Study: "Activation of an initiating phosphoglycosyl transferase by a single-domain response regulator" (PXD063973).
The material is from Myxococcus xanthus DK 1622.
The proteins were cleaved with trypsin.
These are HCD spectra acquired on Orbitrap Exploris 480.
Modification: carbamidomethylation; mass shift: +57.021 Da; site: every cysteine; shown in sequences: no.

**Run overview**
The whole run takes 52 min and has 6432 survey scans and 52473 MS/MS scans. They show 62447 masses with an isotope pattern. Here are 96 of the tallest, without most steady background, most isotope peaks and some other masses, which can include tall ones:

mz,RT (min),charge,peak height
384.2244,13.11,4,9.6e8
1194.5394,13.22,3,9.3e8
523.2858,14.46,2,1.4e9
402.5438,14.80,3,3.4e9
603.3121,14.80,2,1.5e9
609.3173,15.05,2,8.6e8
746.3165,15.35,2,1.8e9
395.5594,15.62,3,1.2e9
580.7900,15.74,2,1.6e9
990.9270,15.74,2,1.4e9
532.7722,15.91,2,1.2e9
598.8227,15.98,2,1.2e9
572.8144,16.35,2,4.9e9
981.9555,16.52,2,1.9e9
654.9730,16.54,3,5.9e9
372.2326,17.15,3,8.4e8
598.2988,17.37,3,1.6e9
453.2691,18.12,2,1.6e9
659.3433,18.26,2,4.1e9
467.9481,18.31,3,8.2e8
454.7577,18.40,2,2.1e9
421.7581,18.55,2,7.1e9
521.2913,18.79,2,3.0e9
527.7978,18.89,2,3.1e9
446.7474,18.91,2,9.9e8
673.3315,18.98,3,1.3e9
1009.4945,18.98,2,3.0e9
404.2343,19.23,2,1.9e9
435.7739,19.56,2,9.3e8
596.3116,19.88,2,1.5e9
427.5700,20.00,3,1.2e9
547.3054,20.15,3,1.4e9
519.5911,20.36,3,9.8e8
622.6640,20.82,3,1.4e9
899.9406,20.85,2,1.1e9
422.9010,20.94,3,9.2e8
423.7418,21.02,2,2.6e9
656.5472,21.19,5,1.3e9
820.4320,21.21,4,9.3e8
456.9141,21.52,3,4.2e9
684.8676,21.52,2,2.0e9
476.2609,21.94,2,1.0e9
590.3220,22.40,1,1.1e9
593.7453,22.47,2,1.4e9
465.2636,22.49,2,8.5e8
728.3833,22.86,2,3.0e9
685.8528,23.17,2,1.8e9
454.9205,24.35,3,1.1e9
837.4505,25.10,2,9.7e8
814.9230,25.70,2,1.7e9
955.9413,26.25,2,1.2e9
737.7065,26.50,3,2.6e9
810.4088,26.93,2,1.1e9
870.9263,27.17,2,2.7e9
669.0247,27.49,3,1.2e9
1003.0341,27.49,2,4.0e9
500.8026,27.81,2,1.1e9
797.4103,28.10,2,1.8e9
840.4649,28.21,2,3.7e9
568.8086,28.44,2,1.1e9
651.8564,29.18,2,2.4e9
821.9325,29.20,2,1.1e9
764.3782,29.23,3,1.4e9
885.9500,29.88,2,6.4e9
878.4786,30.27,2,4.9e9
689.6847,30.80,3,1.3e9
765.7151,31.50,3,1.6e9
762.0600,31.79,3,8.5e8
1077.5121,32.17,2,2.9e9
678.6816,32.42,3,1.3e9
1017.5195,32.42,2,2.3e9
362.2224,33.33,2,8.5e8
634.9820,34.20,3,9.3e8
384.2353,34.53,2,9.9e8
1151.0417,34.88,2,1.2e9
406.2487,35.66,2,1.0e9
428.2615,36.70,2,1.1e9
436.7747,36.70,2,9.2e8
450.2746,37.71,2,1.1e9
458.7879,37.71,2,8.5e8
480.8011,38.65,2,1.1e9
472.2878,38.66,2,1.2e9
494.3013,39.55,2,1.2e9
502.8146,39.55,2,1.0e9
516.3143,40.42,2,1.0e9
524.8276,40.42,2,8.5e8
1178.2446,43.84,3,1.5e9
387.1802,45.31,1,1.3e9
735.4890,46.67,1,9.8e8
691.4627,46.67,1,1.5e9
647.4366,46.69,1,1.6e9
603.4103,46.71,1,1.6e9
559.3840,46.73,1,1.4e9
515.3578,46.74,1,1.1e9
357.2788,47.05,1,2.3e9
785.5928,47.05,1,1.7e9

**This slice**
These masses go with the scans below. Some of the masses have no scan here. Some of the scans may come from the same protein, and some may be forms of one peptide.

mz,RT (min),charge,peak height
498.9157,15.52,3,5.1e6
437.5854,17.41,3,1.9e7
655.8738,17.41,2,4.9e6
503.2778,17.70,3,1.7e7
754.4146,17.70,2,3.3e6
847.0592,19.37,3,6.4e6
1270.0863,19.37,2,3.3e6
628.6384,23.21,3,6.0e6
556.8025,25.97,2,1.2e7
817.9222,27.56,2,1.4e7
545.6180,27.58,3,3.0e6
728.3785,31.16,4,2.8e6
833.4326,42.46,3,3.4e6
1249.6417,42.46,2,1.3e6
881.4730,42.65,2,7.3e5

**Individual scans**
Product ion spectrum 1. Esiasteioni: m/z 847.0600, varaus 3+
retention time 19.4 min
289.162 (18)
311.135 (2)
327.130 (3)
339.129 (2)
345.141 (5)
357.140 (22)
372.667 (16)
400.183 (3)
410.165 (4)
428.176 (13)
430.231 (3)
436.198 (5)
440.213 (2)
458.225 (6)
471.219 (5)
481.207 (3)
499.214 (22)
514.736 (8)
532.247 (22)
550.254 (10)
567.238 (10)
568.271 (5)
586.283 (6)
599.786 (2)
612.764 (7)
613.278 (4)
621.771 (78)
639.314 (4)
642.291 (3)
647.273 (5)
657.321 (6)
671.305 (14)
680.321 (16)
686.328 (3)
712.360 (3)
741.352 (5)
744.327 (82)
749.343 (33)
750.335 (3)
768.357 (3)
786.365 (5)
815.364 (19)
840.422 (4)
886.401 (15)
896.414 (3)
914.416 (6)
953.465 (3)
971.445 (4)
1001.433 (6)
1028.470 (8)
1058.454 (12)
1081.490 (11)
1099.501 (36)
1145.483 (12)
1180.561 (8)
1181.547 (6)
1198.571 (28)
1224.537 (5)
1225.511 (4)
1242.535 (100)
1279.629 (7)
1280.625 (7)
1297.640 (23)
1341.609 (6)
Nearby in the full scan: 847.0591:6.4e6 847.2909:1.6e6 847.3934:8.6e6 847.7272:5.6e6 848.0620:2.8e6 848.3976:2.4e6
Annotation: y3 (289.162); b4-H2O (327.130); b4 (345.141); internal PSGD (357.140); y8^2 (372.667); internal AAEQ (400.183); internal PSGDA (428.176); a5 (430.231); b5-H2O (440.213); b5 (458.225); internal PSGDAA (499.214); y6 (532.247); b7-H2O (568.271); b7 (586.283); y14-H2O^2 (612.764); y14^2 (621.771); b8-H2O (639.314); y7 (647.273); b8 (657.321); y15^2 (671.305); y8 (744.327); b9-H2O (768.357); b9 (786.365); y9 (815.364); y10 (886.401); b10-H2O (896.414); b10 (914.416); b11 (971.445); y11 (1001.433); b12 (1028.470); y12 (1058.454); b13-H2O (1081.490); b13 (1099.501); y13 (1145.483); b14-H2O (1180.561); b14-NH3 (1181.547); b14 (1198.571); y14-NH3 (1225.511); y14 (1242.535); b15-H2O (1279.629); b15-H2O+i (1280.625); b15 (1297.640); y15 (1341.609)
Best hit: AGTDIGAAEQGGAVVPSGDAAPDGADGGR (99%)
From: TPR domain protein (MXAN_1948, Q1DAY7)

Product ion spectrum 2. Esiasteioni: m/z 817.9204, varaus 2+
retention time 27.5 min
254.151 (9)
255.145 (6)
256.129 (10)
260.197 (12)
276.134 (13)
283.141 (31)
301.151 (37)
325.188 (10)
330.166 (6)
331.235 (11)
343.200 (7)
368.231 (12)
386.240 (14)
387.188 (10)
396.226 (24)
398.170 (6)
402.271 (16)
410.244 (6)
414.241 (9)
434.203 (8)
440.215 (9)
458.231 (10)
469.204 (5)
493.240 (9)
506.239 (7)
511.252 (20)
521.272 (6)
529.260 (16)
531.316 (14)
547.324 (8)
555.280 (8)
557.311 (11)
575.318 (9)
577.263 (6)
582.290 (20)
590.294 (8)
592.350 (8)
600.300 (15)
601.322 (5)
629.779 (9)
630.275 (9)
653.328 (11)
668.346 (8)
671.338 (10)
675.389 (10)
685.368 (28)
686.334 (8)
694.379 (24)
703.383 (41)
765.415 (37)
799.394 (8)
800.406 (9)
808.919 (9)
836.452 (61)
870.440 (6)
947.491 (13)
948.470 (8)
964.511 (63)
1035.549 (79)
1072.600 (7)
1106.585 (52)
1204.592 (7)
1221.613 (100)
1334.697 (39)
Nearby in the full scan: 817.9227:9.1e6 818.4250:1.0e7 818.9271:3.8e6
Annotation: y2 (260.197); b4-H2O (283.141); b4 (301.151); internal TLD (330.166); y3 (331.235); internal AGTL (343.200); internal GTLD (387.188); b5-H2O (396.226); y4 (402.271); internal QAAY (434.203); b6-H2O (511.252); b6 (529.260); y5 (531.316); b7-H2O (582.290); b7 (600.300); b8-H2O (653.328); b8 (671.338); y6 (694.379); y7 (765.415); b9 (799.394); p-H2O^2 (808.919); y8 (836.452); b10 (870.440); y9-NH3 (947.491); y9 (964.511); y10 (1035.549); y11 (1106.585); y12-NH3 (1204.592); y12 (1221.613); y13 (1334.697)
Best hit: AAGTLDAAQAAYEAALK (99%)
From: TPR domain protein (MXAN_1948, Q1DAY7)

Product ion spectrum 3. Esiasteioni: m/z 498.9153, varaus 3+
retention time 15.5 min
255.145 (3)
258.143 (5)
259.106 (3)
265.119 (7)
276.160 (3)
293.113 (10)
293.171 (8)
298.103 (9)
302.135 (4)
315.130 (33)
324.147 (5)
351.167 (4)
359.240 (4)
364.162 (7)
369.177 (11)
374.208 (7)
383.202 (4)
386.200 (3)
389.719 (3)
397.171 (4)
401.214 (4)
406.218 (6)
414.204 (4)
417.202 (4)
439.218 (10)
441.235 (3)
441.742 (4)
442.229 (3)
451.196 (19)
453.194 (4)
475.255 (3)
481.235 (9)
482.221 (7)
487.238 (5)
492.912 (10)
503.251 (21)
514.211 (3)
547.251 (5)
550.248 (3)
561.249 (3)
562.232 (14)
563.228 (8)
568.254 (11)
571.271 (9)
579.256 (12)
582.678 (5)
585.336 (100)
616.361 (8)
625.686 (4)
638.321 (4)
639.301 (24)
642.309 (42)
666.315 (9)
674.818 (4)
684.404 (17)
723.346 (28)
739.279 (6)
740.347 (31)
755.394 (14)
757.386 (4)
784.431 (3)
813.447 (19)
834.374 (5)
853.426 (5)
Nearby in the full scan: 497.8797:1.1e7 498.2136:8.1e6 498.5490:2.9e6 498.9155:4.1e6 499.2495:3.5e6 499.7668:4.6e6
Annotation: y2-H2O (258.143); y2 (276.160); internal TEA (302.135); y3 (439.218); b4 (442.229); p-H2O^3 (492.912); internal PDTEA (514.211); y4-H2O (550.248); y4 (568.254); b5 (571.271); y5 (639.301); b6 (642.309); b12^2 (674.818); y6 (740.347); b7 (755.394); y7 (853.426)
Best hit: KPDTEALTAEYEK (99%)
From: TPR domain protein (MXAN_1948, Q1DAY7)
Looks chimeric with: PIYEYSCQSCGK (3+), giving y3 (364.162); b3 (374.208); y4 (451.196); b4 (503.251); y5 (579.256); b5 (666.315)

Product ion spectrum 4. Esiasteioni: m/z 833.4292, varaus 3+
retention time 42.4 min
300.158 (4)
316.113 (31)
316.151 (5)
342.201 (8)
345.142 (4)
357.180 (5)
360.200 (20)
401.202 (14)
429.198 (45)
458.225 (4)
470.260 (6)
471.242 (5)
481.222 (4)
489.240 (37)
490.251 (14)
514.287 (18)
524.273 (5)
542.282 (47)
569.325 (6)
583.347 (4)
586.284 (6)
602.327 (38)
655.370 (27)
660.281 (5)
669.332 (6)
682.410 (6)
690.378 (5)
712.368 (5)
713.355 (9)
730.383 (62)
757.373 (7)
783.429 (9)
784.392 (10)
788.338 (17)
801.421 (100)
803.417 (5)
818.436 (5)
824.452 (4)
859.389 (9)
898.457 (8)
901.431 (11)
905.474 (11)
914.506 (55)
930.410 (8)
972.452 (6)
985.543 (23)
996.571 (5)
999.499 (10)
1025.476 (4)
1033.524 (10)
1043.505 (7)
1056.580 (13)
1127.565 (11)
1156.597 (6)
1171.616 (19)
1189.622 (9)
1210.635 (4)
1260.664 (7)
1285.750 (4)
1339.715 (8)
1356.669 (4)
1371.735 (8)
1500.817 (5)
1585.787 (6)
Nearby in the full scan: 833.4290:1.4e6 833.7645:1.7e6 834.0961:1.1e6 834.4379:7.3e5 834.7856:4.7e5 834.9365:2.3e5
Annotation: internal LDA (300.158); b3 (316.113); internal SLD (316.151); internal DLI (342.201); internal QDT (345.142); y6-NH3^2 (357.180); y3 (360.200); a4 (401.202); b4 (429.198); internal IQDT (458.225); internal IIQD (470.260); internal EDLI (471.242); y4 (489.240); a5 (514.287); b5-H2O (524.273); b5 (542.282); y5 (602.327); b6 (655.370); y6-H2O (712.368); y6-NH3 (713.355); y6 (730.383); b7 (783.429); y7-NH3 (784.392); y7 (801.421); b8 (898.457); y8 (914.506); y9 (985.543); b9 (999.499); y10 (1056.580); b11 (1127.565); y11 (1171.616); y13 (1371.735)
Best hit: AEDLIIQDTGASLDAALAQLENAR (99%)
From: TPR domain protein (MXAN_1948, Q1DAY7)
Looks chimeric with: VLDGAILVLCSVAGVQSQSITVDR (3+), giving b7 (682.410); y6 (690.378); y7 (818.436); y8 (905.474); y9 (1033.524); y11 (1189.622); y12 (1260.664)

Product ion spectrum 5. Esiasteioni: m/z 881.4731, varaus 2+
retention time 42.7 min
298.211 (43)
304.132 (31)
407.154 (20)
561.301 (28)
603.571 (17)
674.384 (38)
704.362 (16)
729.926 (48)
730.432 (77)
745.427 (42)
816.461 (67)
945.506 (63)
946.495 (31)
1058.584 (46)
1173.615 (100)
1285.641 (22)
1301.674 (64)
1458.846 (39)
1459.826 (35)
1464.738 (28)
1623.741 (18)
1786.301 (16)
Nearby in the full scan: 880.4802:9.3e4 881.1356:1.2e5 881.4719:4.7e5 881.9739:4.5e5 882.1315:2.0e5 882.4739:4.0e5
Annotation: b3 (298.211); y5 (561.301); y6 (674.384); b6 (704.362); y7 (745.427); y8 (816.461); y9 (945.506); b8 (946.495); y10 (1058.584); y11 (1173.615); y12 (1301.674); y13 (1464.738)
Best hit: LALYQDLEAALTDVAR (99%)
From: TPR domain protein (MXAN_1948, Q1DAY7)

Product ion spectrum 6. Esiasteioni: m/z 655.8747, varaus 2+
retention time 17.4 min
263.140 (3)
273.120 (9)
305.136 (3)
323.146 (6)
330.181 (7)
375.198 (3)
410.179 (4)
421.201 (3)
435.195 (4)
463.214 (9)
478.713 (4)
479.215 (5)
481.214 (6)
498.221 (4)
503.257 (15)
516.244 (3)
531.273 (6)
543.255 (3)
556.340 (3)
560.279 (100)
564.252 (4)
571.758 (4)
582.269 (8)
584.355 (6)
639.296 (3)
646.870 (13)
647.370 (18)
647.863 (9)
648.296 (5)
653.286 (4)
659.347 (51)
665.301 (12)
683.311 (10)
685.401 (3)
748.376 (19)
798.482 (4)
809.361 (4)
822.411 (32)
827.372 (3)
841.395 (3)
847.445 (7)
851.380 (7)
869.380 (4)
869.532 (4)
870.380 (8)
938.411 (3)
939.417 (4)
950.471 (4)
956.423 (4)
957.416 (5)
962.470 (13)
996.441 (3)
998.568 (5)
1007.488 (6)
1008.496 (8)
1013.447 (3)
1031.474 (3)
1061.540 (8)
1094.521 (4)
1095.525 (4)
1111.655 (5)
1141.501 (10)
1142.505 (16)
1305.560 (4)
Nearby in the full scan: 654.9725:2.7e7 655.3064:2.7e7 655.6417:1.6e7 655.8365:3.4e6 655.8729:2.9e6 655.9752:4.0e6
Annotation: p-H2O^2 (646.870); p-NH3^2 (647.370); y6 (685.401); y7 (798.482); y8 (869.532); y9 (998.568); y10 (1111.655)
Best hit: QALEALERPGVK (90%)
From: TPR domain protein (MXAN_1948, Q1DAY7)
Looks chimeric with: NAHSATTWSGQYVGGAEAR (3+), giving b3 (323.146); y3 (375.198); b4 (410.179); b5 (481.214); y5 (503.257); y6 (560.279); b6 (582.269); y7 (659.347); b7 (683.311); y8 (822.411); y9 (950.471); b9 (956.423); b10 (1013.447); b11 (1141.501)

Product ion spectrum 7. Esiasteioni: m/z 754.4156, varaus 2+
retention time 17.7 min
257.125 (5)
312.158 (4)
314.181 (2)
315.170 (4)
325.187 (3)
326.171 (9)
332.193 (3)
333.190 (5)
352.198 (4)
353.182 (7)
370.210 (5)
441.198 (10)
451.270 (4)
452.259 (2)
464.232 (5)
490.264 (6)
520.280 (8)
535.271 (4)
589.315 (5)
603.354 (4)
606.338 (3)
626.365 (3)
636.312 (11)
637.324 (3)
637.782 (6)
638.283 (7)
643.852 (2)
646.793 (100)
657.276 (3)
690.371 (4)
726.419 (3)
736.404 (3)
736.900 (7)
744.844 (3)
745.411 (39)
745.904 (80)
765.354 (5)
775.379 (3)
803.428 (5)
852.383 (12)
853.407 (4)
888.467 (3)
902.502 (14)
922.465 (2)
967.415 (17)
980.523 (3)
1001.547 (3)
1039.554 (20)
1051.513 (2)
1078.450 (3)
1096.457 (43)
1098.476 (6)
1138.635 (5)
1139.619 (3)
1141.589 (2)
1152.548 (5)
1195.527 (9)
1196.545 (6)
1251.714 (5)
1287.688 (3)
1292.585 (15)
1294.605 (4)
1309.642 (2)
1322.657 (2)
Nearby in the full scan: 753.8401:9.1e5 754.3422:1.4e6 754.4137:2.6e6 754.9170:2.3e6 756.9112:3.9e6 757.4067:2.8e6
Annotation: b2 (257.125); y3-H2O (314.181); y3-NH3 (315.170); y3 (332.193); b3-H2O (352.198); b3-NH3 (353.182); b3 (370.210); b4-H2O (451.270); b4-NH3 (452.259); y5 (490.264); y10^2 (520.280); b5-NH3 (589.315); y6 (603.354); b5 (606.338); y12^2 (626.365); b12-H2O^2 (643.852); p-H2O^2 (745.411); p-NH3^2 (745.904); b7-NH3 (775.379); b8-NH3 (888.467); y9 (902.502); b9-NH3 (1001.547); y10 (1039.554); y11 (1138.635); y12 (1251.714); b12-NH3 (1287.688)
Best hit: QQLVHGELLSAQGK (99%)
From: TPR domain protein (MXAN_1948, Q1DAY7)

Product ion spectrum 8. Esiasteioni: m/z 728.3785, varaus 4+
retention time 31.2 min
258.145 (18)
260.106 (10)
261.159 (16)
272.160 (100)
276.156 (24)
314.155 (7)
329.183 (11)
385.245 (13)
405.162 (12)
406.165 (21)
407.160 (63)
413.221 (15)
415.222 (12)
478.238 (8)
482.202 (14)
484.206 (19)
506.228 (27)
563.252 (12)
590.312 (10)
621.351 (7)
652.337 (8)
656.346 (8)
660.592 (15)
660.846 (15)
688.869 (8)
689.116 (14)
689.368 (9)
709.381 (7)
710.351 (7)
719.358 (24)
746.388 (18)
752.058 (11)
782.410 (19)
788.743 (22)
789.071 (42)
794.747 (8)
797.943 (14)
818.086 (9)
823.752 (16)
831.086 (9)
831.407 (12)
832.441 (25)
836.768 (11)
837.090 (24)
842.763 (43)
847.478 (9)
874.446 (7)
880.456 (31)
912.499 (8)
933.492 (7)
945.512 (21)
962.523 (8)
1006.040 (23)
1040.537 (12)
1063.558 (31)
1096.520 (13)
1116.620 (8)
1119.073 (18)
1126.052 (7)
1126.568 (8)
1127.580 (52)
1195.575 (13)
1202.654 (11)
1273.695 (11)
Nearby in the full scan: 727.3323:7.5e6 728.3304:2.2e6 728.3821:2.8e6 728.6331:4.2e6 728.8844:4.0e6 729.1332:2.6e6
Annotation: y2-H2O (258.145); b3 (272.160); y2 (276.156); internal EAK (329.183); b4 (385.245); y5 (590.312); y25^4 (660.592); y25^4+i (660.846); y26^4 (688.869); y26^4+i (689.116); y26^4+2i (689.368); y6 (719.358); y21^3 (752.058); y22^3 (794.747); y15^2 (797.943); y23^3 (823.752); y7 (832.441); y24^3 (842.763); y16^2 (847.478); y25^3 (880.456); y18^2 (962.523); y19^2 (1006.040); y20^2 (1063.558); y21-NH3^2 (1119.073); y21^2 (1127.580); y11 (1202.654); y12 (1273.695)
Best hit: SALLGSQQDSTEVHALAGSLLLEAKDEK (99%)
From: TPR domain protein (MXAN_1948, Q1DAY7)

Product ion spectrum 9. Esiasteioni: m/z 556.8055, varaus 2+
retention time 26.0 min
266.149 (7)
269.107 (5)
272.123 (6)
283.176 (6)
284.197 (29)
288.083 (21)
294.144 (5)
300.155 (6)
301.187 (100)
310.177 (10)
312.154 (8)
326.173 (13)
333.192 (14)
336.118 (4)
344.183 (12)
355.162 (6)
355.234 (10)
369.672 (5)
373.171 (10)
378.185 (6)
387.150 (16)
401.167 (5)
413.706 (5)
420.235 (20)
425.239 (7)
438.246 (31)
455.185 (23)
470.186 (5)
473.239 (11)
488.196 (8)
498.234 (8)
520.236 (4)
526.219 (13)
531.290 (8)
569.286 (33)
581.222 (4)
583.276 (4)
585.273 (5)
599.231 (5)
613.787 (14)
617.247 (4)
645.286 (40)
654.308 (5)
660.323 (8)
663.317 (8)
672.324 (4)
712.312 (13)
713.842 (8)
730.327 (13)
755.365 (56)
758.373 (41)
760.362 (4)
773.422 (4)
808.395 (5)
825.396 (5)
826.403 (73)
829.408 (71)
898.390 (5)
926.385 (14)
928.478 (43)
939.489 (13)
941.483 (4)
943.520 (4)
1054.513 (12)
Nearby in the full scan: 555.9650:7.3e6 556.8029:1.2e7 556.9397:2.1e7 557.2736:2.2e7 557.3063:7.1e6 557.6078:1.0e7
Annotation: b3 (284.197); y2 (310.177); internal GDY (336.118); b4 (355.234); y3 (473.239); y5 (645.286); y6 (758.373); y7 (829.408); y8 (928.478)
Best hit: ALVALGDYYK (99%)
From: TPR domain protein (MXAN_1948, Q1DAY7)
Looks chimeric with: IETVGDDIAWMHPGK (3+), giving y3 (301.187); b3 (344.183); y4 (438.246); y5 (569.286); b7 (730.327); y6 (755.365); y7 (826.403); y8 (939.489); y9 (1054.513)

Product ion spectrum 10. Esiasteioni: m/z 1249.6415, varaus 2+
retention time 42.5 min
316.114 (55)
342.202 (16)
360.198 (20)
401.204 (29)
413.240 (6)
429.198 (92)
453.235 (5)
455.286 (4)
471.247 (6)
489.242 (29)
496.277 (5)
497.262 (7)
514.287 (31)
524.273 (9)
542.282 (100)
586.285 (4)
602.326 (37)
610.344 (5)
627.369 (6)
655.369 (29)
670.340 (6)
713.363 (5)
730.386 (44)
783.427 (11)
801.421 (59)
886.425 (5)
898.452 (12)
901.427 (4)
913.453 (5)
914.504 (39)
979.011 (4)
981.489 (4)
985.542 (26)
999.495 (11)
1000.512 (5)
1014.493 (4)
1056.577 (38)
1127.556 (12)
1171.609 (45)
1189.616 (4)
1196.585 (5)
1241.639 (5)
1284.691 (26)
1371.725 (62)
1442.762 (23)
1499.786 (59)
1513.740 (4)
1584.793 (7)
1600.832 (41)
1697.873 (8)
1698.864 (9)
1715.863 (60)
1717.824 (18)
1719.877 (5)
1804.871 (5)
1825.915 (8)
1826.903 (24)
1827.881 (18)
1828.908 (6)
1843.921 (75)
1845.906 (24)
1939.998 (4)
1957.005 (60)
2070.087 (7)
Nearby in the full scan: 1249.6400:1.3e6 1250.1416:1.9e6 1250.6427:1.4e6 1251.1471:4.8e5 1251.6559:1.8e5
The same neutral mass as scan 4, at another charge and at about the same time. Shared peaks include that scan's y5, y6, y7, y8, y9, y10, y11 and y13.
Annotation: b3 (316.114); internal DLI (342.202); y3 (360.198); a4 (401.204); b4 (429.198); internal DLII (455.286); internal EDLI (471.247); y4 (489.242); a5 (514.287); b5-H2O (524.273); b5 (542.282); y5 (602.326); a6 (627.369); b6 (655.369); y6-NH3 (713.363); y6 (730.386); b7 (783.427); y7 (801.421); b8 (898.452); y18-H2O^2 (913.453); y8 (914.504); y19^2 (979.011); b9-H2O (981.489); y9 (985.542); b9 (999.495); y10 (1056.577); b11 (1127.556); y11 (1171.609); b12-H2O (1196.585); y12 (1284.691); y13 (1371.725); y14 (1442.762); y15 (1499.786); b15 (1513.740); y16 (1600.832); b17 (1697.873); b17+i (1698.864); y17 (1715.863); y18-H2O (1825.915); y18-NH3 (1826.903); y18 (1843.921); y19 (1957.005); y20 (2070.087)
Best hit: AEDLIIQDTGASLDAALAQLENAR (99%)
From: TPR domain protein (MXAN_1948, Q1DAY7)

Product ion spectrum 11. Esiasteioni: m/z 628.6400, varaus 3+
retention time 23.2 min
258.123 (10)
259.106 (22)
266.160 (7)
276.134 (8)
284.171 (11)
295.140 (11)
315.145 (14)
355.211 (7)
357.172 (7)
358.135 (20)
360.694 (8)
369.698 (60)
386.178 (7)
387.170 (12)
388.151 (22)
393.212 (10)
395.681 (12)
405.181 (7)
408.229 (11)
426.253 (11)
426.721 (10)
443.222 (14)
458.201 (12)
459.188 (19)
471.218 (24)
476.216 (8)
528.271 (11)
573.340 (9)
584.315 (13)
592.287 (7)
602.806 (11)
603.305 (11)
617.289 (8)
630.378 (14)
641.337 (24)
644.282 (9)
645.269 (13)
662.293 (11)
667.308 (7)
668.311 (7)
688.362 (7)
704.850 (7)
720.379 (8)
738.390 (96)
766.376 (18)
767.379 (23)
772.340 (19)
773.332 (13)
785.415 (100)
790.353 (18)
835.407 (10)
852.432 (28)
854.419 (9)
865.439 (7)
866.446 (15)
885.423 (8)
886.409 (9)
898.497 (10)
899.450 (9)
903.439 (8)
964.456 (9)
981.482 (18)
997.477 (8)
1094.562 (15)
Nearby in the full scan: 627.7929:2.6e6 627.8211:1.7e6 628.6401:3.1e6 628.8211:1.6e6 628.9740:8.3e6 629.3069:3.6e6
Annotation: b2-H2O (258.123); b2-NH3 (259.106); y2-H2O (266.160); b2 (276.134); y2 (284.171); internal WQ (315.145); y3 (355.211); y8-H2O^2 (360.694); y8^2 (369.698); b3-H2O (387.170); b3-NH3 (388.151); b3 (405.181); y4 (426.253); y9^2 (426.721); b4-H2O (458.201); b4-NH3 (459.188); b4 (476.216); y6 (584.315); y12-H2O^2 (602.806); y12-NH3^2 (603.305); y7 (641.337); b5-H2O (644.282); b5-NH3 (645.269); b5 (662.293); y13^2 (704.850); y8-H2O (720.379); y8 (738.390); b6-H2O (772.340); b6-NH3 (773.332); b6 (790.353); y9-NH3 (835.407); y9 (852.432); b7-H2O (885.423); b7-NH3 (886.409); b7 (903.439); y10-NH3 (964.456); y10 (981.482); y11 (1094.562)
Best hit: QFEAWQLENPGSAAAHK (99%)
From: TPR domain protein (MXAN_1948, Q1DAY7)

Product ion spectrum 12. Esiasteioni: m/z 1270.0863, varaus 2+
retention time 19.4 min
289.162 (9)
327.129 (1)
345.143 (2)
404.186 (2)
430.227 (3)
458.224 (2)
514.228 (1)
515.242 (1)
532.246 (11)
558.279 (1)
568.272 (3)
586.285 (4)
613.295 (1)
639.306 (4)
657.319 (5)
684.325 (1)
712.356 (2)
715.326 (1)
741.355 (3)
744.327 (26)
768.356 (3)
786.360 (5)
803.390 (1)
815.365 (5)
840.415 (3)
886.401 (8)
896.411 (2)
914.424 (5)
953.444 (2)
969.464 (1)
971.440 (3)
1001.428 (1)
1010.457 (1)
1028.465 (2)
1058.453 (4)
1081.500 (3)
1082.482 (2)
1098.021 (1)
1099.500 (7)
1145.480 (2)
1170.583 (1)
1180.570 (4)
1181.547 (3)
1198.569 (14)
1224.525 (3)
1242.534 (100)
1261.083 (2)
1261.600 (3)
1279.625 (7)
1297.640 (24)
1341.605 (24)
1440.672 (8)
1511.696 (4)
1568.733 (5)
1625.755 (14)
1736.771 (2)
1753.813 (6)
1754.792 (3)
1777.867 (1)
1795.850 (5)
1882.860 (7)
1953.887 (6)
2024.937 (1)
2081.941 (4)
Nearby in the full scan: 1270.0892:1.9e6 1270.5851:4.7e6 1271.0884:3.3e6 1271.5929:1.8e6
Same neutral mass as scan 1, in a different charge state and at about the same time. Shared peaks include scan 1's y8, y9, y10, y11, y12, y13, y14 and y15.
Annotation: y3 (289.162); b4-H2O (327.129); b4 (345.143); y4 (404.186); a5 (430.227); b5 (458.224); b6 (515.242); y6 (532.246); b7-H2O (568.272); b7 (586.285); b8-H2O (639.306); b8 (657.319); y8 (744.327); b9-H2O (768.356); b9 (786.360); y9 (815.365); y10 (886.401); b10-H2O (896.411); b10 (914.424); b11-H2O (953.444); b11 (971.440); y11 (1001.428); b12-H2O (1010.457); b12 (1028.465); y12 (1058.453); b13-H2O (1081.500); b13-NH3 (1082.482); y25^2 (1098.021); b13 (1099.500); y13 (1145.480); a14 (1170.583); b14-H2O (1180.570); b14-NH3 (1181.547); b14 (1198.569); y14-H2O (1224.525); y14 (1242.534); p-H2O^2 (1261.083); b15-H2O (1279.625); b15 (1297.640); y15 (1341.605); y16 (1440.672); y17 (1511.696); y18 (1568.733); y19 (1625.755); y20-NH3 (1736.771); y20 (1753.813); b21 (1795.850); y21 (1882.860); y22 (1953.887); y23 (2024.937); y24 (2081.941)
Best hit: AGTDIGAAEQGGAVVPSGDAAPDGADGGR (99%)
From: TPR domain protein (MXAN_1948, Q1DAY7)

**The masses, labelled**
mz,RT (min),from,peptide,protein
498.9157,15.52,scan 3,KPDTEALTAEYEK,TPR domain protein (Q1DAY7)
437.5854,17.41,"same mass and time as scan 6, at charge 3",QALEALERPGVK,TPR domain protein (Q1DAY7)
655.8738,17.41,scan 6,QALEALERPGVK,TPR domain protein (Q1DAY7)
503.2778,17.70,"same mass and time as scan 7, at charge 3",QQLVHGELLSAQGK,TPR domain protein (Q1DAY7)
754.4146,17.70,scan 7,QQLVHGELLSAQGK,TPR domain protein (Q1DAY7)
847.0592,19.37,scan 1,AGTDIGAAEQGGAVVPSGDAAPDGADGGR,TPR domain protein (Q1DAY7)
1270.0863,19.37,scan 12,AGTDIGAAEQGGAVVPSGDAAPDGADGGR,TPR domain protein (Q1DAY7)
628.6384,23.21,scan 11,QFEAWQLENPGSAAAHK,TPR domain protein (Q1DAY7)
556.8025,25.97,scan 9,ALVALGDYYK,TPR domain protein (Q1DAY7)
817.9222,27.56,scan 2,AAGTLDAAQAAYEAALK,TPR domain protein (Q1DAY7)
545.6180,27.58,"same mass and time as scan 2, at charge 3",AAGTLDAAQAAYEAALK,TPR domain protein (Q1DAY7)
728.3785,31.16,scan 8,SALLGSQQDSTEVHALAGSLLLEAKDEK,TPR domain protein (Q1DAY7)
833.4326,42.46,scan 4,AEDLIIQDTGASLDAALAQLENAR,TPR domain protein (Q1DAY7)
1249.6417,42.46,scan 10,AEDLIIQDTGASLDAALAQLENAR,TPR domain protein (Q1DAY7)
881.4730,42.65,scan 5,LALYQDLEAALTDVAR,TPR domain protein (Q1DAY7)

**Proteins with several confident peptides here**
- Scans 1, 2, 3, 4, 5, 6, 7, 8, 9, 10, 11 and 12: 10 peptides of TPR domain protein (MXAN_1948, Q1DAY7). These scans cover residues 422-450, 621-633, 692-715, 748-759, 784-811, 830-839, 873-888, 903-916, 946-962 and 1155-1171 of its 1426 residues.